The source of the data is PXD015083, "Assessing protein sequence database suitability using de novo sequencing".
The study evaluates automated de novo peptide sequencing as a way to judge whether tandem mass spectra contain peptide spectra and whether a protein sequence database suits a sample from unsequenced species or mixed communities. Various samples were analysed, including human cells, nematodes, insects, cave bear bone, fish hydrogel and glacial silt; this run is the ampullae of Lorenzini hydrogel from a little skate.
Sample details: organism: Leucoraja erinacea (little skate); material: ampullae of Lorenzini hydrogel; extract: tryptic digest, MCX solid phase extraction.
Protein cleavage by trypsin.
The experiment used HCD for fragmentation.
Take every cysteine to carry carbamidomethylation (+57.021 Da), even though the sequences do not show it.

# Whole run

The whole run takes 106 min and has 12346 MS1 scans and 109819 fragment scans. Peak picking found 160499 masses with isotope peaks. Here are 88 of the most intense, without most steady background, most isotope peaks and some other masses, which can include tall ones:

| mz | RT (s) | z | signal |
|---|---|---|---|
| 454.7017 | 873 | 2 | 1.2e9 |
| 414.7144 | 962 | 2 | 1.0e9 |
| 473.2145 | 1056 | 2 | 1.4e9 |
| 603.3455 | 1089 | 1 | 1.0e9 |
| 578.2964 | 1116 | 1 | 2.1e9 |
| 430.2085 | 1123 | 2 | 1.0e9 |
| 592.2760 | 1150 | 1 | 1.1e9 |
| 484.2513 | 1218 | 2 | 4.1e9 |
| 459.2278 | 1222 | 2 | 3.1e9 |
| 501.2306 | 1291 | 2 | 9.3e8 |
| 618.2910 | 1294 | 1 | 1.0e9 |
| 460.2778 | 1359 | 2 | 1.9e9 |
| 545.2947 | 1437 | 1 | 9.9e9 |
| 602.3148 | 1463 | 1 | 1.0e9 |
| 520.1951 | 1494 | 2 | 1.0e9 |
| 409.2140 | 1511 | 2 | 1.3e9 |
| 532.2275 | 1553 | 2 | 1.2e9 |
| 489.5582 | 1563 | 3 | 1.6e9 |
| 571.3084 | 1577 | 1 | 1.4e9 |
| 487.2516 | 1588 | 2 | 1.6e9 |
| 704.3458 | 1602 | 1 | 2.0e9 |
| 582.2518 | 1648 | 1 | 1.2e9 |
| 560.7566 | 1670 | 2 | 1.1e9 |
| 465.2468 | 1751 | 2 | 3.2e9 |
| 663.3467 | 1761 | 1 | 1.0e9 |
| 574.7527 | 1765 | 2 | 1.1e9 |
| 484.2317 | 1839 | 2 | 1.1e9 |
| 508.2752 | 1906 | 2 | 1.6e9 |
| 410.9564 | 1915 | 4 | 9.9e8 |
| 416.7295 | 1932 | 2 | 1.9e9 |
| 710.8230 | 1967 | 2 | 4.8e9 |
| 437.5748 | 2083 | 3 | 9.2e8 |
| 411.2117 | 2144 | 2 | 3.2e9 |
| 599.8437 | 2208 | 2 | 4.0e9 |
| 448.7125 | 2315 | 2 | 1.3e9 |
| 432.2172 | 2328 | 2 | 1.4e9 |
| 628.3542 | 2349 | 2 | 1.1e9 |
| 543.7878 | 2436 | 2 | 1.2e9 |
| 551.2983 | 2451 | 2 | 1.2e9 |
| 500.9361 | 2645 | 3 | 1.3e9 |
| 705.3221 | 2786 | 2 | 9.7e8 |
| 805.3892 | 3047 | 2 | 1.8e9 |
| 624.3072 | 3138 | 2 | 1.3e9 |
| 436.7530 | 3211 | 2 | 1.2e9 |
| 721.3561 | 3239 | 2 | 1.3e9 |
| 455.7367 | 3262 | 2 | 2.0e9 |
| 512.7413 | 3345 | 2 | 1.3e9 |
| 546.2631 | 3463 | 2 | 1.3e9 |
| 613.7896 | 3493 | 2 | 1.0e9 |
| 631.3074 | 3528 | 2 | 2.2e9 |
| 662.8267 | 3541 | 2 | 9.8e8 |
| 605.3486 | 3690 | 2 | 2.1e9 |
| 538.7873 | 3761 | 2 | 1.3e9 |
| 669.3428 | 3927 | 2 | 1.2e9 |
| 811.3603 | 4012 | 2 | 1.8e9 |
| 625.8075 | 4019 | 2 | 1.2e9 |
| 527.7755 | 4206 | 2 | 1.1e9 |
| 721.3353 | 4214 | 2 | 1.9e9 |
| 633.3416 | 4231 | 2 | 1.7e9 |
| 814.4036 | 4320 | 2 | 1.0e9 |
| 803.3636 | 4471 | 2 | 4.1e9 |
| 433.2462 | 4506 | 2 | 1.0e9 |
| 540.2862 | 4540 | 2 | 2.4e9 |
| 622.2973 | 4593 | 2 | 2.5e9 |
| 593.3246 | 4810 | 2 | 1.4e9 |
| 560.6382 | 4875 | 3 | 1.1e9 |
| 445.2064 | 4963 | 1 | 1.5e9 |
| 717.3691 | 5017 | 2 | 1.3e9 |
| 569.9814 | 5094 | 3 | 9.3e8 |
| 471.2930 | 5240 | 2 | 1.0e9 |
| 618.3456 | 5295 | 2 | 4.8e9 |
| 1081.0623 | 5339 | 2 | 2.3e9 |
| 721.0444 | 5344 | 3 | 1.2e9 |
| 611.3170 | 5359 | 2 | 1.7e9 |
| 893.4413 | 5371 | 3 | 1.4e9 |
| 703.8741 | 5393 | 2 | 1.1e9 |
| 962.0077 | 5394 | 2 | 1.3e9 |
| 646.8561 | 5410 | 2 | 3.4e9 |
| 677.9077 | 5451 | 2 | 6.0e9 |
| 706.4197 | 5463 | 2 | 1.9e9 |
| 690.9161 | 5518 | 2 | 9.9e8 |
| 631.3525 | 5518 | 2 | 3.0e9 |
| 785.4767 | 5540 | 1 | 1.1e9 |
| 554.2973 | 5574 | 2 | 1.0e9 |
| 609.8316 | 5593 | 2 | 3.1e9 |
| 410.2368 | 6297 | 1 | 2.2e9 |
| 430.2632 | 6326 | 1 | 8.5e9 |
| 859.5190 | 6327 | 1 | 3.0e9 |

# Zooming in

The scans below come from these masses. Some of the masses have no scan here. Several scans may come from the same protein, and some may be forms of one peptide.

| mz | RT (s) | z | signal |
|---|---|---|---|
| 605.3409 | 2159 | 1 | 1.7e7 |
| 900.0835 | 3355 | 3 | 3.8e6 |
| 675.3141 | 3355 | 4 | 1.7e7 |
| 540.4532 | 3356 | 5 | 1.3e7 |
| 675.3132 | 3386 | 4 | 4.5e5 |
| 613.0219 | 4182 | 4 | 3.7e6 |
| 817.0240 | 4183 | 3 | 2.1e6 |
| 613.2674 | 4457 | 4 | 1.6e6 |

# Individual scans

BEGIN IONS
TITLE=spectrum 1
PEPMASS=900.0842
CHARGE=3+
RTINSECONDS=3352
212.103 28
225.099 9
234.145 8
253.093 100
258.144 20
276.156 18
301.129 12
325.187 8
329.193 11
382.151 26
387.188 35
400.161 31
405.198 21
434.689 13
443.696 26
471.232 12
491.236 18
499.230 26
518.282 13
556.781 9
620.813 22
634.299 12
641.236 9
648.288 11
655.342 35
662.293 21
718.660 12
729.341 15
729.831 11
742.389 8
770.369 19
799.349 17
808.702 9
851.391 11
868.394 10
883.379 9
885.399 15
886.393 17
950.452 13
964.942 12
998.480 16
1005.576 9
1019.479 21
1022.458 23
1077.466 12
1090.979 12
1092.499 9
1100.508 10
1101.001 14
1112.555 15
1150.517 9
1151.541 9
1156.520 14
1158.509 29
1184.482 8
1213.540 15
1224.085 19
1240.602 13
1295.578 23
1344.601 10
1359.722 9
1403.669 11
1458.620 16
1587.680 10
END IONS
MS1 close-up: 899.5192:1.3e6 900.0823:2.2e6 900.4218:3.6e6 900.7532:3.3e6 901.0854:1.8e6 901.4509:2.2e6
Likeliest peptide: HDFVYHSIIQYHCIDDHIEEK
Estimated confidence: 99%
Next best: none close
Source protein: Haptoglobin (J7FHC4, Leucoraja erinaceus)
Peak annotations: 276.156 y2, 405.198 y3, 518.282 y4, 655.342 y5, 770.369 y6, 885.399 y7, 998.480 y8, 1158.509 y9, 1295.578 y10, 648.288 y10^2, 1458.620 y11, 950.452 y15^2, 1100.508 y17^2, 253.093 b2, 400.161 b3, 499.230 b4, 662.293 b5, 799.349 b6, 886.393 b7, 443.696 b7^2, 1112.555 b9, 556.781 b9^2, 1240.602 b10, 620.813 b10^2, 1403.669 b11, 964.942 b15^2, 1022.458 b16^2, 1090.979 b17^2, 258.144 y2-H2O, 387.188 y3-H2O, 382.151 b3-H2O, 434.689 b7-H2O^2, 491.236 b8-H2O^2, 225.099 a2, 471.232 a4, 634.299 a5, 301.129 int. YH, 1101.001 y17^2+i

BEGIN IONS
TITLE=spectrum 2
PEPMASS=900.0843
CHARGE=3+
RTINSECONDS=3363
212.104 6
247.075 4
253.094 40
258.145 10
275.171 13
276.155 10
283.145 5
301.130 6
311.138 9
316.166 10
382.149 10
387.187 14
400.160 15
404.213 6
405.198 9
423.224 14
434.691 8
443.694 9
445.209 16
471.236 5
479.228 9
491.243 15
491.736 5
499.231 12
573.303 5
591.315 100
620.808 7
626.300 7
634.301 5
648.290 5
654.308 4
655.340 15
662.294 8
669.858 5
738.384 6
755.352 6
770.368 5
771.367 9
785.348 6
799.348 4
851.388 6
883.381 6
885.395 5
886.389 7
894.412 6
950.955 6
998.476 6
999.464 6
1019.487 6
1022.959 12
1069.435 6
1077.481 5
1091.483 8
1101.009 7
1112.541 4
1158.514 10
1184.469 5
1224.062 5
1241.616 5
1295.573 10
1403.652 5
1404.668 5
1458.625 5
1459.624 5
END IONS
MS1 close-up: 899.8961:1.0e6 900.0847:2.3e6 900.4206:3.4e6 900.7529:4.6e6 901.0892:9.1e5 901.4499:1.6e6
The same precursor as scan 1 and at about the same time. Recurring here: scan 1's y5, y6, y7, y8, y9, y10, y10^2 and y11.
Likeliest peptide: HDFVYHSIIQYHCIDDHIEEK
Estimated confidence: 99%
Next best: none close
Source protein: Haptoglobin (J7FHC4, Leucoraja erinaceus)
Peak annotations: 276.155 y2, 405.198 y3, 655.340 y5, 770.368 y6, 885.395 y7, 998.476 y8, 1158.514 y9, 1295.573 y10, 648.290 y10^2, 1458.625 y11, 253.094 b2, 400.160 b3, 499.231 b4, 662.294 b5, 799.348 b6, 886.389 b7, 443.694 b7^2, 999.464 b8, 1112.541 b9, 620.808 b10^2, 1403.652 b11, 258.145 y2-H2O, 387.187 y3-H2O, 785.348 y12-NH3^2, 1091.483 y17-H2O^2, 382.149 b3-H2O, 434.691 b7-H2O^2, 471.236 a4, 634.301 a5, 894.412 parent-NH3^3, 301.130 int. YH, 1459.624 y11+i

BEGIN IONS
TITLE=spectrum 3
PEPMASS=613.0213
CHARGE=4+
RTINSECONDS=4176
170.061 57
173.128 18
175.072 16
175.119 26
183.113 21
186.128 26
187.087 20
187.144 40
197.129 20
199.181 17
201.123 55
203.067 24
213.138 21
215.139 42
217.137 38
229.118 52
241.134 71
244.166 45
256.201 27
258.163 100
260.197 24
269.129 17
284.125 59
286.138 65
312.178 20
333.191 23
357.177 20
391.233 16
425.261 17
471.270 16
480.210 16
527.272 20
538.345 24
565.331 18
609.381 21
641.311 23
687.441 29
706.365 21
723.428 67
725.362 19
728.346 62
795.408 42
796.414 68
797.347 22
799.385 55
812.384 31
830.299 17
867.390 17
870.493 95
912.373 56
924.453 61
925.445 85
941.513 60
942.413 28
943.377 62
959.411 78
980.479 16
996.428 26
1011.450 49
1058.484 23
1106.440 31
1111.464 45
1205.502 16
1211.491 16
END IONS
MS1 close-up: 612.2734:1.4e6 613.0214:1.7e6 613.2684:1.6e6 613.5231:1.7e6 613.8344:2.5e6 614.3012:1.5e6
Likeliest peptide: WVFEDEHDGIYVCASNGHWK
Estimated confidence: 90%
Next best: none close
Source protein: Haptoglobin (J7FHC4, Leucoraja erinaceus)
Peak annotations: 333.191 y2, 527.272 y4, 641.311 y5, 728.346 y6, 799.385 y7, 959.411 y8, 480.210 y8^2, 1058.484 y9, 258.163 a2
Likely interfering peptide: DGLAFNALIHR/2 at m/z 613.84, with 175.119 y1, 286.138 b3, 312.178 y2, 357.177 b4, 425.261 y3, 538.345 y4, 609.381 y5, 723.428 y6, 870.493 y7

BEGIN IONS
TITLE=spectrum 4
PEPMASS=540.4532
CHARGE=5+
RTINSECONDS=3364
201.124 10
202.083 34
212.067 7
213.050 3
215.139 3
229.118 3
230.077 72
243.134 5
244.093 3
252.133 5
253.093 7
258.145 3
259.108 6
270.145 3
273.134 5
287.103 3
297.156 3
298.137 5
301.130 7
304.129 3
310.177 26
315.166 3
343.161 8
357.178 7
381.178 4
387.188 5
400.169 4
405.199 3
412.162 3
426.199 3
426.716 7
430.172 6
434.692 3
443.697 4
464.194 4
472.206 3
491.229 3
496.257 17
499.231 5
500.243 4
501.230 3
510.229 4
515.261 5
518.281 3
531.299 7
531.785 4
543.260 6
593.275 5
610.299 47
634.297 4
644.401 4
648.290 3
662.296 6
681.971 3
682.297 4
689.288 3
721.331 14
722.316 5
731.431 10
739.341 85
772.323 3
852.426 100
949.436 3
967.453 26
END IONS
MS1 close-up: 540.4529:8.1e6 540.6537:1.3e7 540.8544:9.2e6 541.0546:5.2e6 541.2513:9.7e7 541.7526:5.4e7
The same neutral mass as scan 1, in a different charge state and at about the same time. Recurring here: that scan's b2, b4, b5, b7^2, y3, y4 and y10^2.
Likeliest peptide: HDFVYHSIIQYHCIDDHIEEK
Estimated confidence: 90%
Next best: none close
Source protein: Haptoglobin (J7FHC4, Leucoraja erinaceus)
Peak annotations: 405.199 y3, 518.281 y4, 648.290 y10^2, 253.093 b2, 499.231 b4, 662.296 b5, 443.697 b7^2, 500.243 b8^2, 681.971 b16^3, 258.145 y2-H2O, 387.188 y3-H2O, 434.692 b7-H2O^2, 491.229 b8-H2O^2, 634.297 a5

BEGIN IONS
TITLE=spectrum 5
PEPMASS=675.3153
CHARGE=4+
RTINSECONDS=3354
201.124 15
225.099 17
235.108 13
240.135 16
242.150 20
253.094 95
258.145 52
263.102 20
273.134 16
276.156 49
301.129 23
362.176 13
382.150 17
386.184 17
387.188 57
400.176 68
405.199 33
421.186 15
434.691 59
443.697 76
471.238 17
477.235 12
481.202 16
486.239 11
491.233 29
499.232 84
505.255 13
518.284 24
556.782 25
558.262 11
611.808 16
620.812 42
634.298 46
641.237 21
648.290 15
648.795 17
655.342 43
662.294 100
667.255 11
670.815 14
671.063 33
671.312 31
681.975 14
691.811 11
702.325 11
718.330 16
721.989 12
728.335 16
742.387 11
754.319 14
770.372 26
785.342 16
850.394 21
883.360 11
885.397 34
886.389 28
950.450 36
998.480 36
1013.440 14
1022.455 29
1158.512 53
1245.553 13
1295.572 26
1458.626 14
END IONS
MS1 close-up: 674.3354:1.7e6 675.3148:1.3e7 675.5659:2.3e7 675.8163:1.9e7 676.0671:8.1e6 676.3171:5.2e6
The same neutral mass as scan 2, at another charge and at about the same time. Shared peaks include scan 2's y5, y6, y7, y8, y9, y10, y10^2 and y11.
Likeliest peptide: HDFVYHSIIQYHCIDDHIEEK
Estimated confidence: 99%
Next best: none close
Source protein: Haptoglobin (J7FHC4, Leucoraja erinaceus)
Peak annotations: 276.156 y2, 405.199 y3, 518.284 y4, 655.342 y5, 770.372 y6, 885.397 y7, 998.480 y8, 1158.512 y9, 1295.572 y10, 648.290 y10^2, 1458.626 y11, 850.394 y13^2, 950.450 y15^2, 253.094 b2, 499.232 b4, 662.294 b5, 400.176 b6^2, 886.389 b7, 443.697 b7^2, 556.782 b9^2, 620.812 b10^2, 1022.455 b16^2, 681.975 b16^3, 258.145 y2-H2O, 387.188 y3-H2O, 785.342 y12-NH3^2, 382.150 b3-H2O, 434.691 b7-H2O^2, 491.233 b8-H2O^2, 611.808 b10-H2O^2, 225.099 a2, 471.238 a4, 634.298 a5, 670.815 parent-H2O^4, 671.063 parent-NH3^4, 201.124 int. SI, 235.108 int. DF-CO, 242.150 int. IQ, 263.102 int. DF, 273.134 int. YH-CO, 301.129 int. YH, 481.202 int. IDDH, 648.795 y10^2+i, 671.312 parent-NH3^4+i

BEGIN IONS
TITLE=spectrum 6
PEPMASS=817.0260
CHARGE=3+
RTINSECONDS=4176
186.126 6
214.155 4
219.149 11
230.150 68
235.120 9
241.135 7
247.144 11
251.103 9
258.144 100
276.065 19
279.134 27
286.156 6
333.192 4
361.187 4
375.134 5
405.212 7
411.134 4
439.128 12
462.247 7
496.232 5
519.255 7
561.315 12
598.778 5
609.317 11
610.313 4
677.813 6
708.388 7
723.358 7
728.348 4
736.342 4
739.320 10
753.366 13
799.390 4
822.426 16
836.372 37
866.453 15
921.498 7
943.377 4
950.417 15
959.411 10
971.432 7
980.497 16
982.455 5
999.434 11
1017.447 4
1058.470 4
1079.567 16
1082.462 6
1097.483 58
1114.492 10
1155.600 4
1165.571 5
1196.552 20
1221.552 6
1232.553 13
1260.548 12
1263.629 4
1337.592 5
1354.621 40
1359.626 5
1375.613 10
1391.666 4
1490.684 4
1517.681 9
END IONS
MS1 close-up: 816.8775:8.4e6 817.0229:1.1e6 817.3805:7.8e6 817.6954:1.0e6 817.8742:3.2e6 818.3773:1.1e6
The same neutral mass as scan 3, in a different charge state and at about the same time. The peaks in common include scan 3's y2, y6, y7, y8 and y9.
Likeliest peptide: WVFEDEHDGIYVCASNGHWK
Estimated confidence: 90%
Next best: none close
Source protein: Haptoglobin (J7FHC4, Leucoraja erinaceus)
Peak annotations: 333.192 y2, 728.348 y6, 799.390 y7, 959.411 y8, 1058.470 y9, 1221.552 y10, 1391.666 y12, 1082.462 y18^2, 286.156 b2, 943.377 b7, 1490.684 b12

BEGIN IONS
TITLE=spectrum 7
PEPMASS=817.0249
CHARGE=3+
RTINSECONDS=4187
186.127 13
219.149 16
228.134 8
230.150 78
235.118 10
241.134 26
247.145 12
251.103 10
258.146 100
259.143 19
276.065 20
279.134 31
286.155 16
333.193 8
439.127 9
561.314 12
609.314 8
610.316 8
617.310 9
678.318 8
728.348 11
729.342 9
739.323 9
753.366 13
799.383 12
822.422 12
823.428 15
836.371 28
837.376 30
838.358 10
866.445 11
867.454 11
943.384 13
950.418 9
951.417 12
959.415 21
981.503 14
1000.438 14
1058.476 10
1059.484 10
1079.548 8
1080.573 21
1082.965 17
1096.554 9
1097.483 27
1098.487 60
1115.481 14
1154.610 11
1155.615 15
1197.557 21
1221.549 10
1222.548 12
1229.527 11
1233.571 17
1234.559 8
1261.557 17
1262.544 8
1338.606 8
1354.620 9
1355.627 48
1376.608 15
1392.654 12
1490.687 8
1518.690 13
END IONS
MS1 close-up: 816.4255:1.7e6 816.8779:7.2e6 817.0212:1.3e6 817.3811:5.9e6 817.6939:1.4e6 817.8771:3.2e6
The same neutral mass as scan 3, in a different charge state and at about the same time. The peaks in common include that scan's y2, y6, y7, y8 and y9.
Likeliest peptide: WVFEDEHDGIYVCASNGHWK
Estimated confidence: 90%
Next best: none close
Source protein: Haptoglobin (J7FHC4, Leucoraja erinaceus)
Peak annotations: 333.193 y2, 728.348 y6, 799.383 y7, 959.415 y8, 1058.476 y9, 1221.549 y10, 286.155 b2, 1059.484 y9+i, 1222.548 y10+i

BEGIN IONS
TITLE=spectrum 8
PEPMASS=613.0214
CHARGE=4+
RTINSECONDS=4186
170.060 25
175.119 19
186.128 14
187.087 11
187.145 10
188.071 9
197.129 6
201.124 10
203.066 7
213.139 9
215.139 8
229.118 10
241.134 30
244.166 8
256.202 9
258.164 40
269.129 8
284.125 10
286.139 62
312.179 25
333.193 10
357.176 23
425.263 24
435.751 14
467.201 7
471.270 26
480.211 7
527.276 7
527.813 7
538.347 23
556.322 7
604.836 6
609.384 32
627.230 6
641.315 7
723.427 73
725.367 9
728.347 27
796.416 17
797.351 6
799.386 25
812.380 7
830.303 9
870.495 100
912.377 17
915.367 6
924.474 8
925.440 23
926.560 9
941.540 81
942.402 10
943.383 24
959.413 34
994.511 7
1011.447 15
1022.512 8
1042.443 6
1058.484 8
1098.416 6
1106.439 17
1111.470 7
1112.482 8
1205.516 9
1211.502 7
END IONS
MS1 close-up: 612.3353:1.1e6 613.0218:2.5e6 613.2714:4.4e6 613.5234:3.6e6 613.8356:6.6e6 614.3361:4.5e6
The same neutral mass as scan 6, at another charge and at about the same time. Shared peaks include scan 6's b7, y2, y6, y7, y8 and y9.
Likeliest peptide: WVFEDEHDGIYVCASNGHWK
Estimated confidence: 90%
Next best: none close
Source protein: Haptoglobin (J7FHC4, Leucoraja erinaceus)
Peak annotations: 333.193 y2, 527.276 y4, 641.315 y5, 728.347 y6, 799.386 y7, 959.413 y8, 480.211 y8^2, 1058.484 y9, 943.383 b7, 258.164 a2
Likely interfering peptide: DGLAFNALIHR/2 at m/z 613.84, with 175.119 y1, 286.139 b3, 312.179 y2, 357.176 b4, 425.263 y3, 538.347 y4, 609.384 y5, 723.427 y6, 870.495 y7

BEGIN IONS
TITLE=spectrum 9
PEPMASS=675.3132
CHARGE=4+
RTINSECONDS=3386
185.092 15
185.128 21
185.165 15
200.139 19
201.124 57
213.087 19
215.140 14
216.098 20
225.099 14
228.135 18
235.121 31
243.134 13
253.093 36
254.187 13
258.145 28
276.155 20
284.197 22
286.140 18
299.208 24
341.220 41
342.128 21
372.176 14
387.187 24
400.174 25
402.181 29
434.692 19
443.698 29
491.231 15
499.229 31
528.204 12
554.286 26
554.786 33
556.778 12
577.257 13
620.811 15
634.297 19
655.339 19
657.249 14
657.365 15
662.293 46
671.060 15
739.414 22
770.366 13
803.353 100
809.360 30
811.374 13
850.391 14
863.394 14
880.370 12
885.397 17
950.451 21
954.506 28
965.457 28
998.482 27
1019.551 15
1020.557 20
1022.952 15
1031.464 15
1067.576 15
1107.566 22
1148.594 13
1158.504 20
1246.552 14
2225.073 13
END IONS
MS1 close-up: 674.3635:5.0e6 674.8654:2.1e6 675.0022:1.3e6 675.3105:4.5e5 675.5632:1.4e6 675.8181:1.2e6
Same neutral mass as scan 4, at another charge and at about the same time. Recurring here: scan 4's b2, b4, b5 and b7^2.
Likeliest peptide: HDFVYHSIIQYHCIDDHIEEK
Estimated confidence: 99%
Next best: none close
Source protein: Haptoglobin (J7FHC4, Leucoraja erinaceus)
Peak annotations: 276.155 y2, 655.339 y5, 770.366 y6, 885.397 y7, 998.482 y8, 1158.504 y9, 850.391 y13^2, 950.451 y15^2, 253.093 b2, 499.229 b4, 662.293 b5, 400.174 b6^2, 443.698 b7^2, 556.778 b9^2, 620.811 b10^2, 258.145 y2-H2O, 387.187 y3-H2O, 434.692 b7-H2O^2, 491.231 b8-H2O^2, 225.099 a2, 634.297 a5, 671.060 parent-NH3^4, 372.176 int. IEE

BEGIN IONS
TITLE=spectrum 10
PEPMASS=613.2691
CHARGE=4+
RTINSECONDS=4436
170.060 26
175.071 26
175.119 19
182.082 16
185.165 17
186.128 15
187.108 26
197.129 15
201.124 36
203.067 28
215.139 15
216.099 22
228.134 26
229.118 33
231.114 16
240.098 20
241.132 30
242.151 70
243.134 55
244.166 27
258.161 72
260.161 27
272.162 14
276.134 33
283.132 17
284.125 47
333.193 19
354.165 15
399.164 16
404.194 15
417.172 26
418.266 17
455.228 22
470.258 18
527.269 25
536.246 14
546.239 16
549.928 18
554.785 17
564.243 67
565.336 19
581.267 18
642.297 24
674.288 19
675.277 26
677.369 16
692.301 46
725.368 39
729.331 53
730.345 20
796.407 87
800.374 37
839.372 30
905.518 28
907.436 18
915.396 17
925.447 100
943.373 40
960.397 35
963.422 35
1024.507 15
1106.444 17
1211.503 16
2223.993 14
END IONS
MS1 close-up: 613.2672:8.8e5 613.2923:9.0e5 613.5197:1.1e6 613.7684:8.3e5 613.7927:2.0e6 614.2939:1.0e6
Relative to scan 8, the neutral mass is about 0.99 Da heavier. Recurring here: that scan's y2 and y4. Moved by the same mass: that scan's y5 to 642.297, y6 to 729.331, y7 to 800.374, y8 to 960.397.
Likeliest peptide: WVFEDEHDGIYVCASN(+0.98)GHWK
Estimated confidence: 90%
Next best: none close
Source protein: Haptoglobin (J7FHC4, Leucoraja erinaceus)
Peak annotations: 333.193 y2, 470.258 y3, 527.269 y4, 642.297 y5, 729.331 y6, 800.374 y7, 960.397 y8, 943.373 y8-NH3, 258.161 a2

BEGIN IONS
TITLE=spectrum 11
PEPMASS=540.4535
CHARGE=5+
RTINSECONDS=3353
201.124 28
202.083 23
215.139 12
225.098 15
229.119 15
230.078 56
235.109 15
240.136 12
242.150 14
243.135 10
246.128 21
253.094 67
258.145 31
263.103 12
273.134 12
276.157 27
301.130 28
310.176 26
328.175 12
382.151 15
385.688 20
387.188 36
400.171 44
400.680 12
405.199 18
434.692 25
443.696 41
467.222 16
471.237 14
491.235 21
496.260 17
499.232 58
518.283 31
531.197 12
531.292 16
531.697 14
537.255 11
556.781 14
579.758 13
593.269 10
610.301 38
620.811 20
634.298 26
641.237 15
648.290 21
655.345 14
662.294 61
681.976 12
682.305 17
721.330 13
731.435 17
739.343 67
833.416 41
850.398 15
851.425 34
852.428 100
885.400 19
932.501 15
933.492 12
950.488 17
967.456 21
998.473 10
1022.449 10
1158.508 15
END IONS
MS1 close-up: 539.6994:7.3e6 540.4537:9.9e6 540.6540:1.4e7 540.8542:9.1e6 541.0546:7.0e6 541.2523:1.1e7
Same neutral mass as scan 2, in a different charge state and at about the same time. The peaks in common include scan 2's b10^2, y2, y3, y5, y7, y8, y9 and y10^2.
Likeliest peptide: HDFVYHSIIQYHCIDDHIEEK
Estimated confidence: 99%
Next best: none close
Source protein: Haptoglobin (J7FHC4, Leucoraja erinaceus)
Peak annotations: 276.157 y2, 405.199 y3, 518.283 y4, 655.345 y5, 328.175 y5^2, 385.688 y6^2, 885.400 y7, 998.473 y8, 1158.508 y9, 579.758 y9^2, 648.290 y10^2, 850.398 y13^2, 253.094 b2, 499.232 b4, 662.294 b5, 443.696 b7^2, 556.781 b9^2, 620.811 b10^2, 1022.449 b16^2, 681.976 b16^3, 258.145 y2-H2O, 387.188 y3-H2O, 382.151 b3-H2O, 434.692 b7-H2O^2, 491.235 b8-H2O^2, 225.098 a2, 471.237 a4, 634.298 a5, 201.124 int. SI, 215.139 int. IE-CO, 229.119 int. ID, 235.109 int. DF-CO, 242.150 int. IQ, 243.135 int. IE, 263.103 int. DF, 273.134 int. YH-CO, 301.130 int. YH, 682.305 b16^3+i

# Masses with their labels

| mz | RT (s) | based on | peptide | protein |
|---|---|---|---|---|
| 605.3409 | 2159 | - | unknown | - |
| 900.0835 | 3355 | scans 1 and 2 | HDFVYHSIIQYHCIDDHIEEK | Haptoglobin (J7FHC4) |
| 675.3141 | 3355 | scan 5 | HDFVYHSIIQYHCIDDHIEEK | Haptoglobin (J7FHC4) |
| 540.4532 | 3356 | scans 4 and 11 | HDFVYHSIIQYHCIDDHIEEK | Haptoglobin (J7FHC4) |
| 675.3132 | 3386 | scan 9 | HDFVYHSIIQYHCIDDHIEEK | Haptoglobin (J7FHC4) |
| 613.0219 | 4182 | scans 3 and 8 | WVFEDEHDGIYVCASNGHWK | Haptoglobin (J7FHC4) |
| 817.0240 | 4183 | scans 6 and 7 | WVFEDEHDGIYVCASNGHWK | Haptoglobin (J7FHC4) |
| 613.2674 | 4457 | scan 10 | WVFEDEHDGIYVCASN(+0.98)GHWK | Haptoglobin (J7FHC4) |

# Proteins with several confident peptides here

- Scans 1, 2, 3, 4, 5, 6, 7, 8, 9, 10 and 11: 2 peptides of Haptoglobin (J7FHC4, Leucoraja erinaceus). These scans cover residues 58-77 and 111-131 of its 417 residues.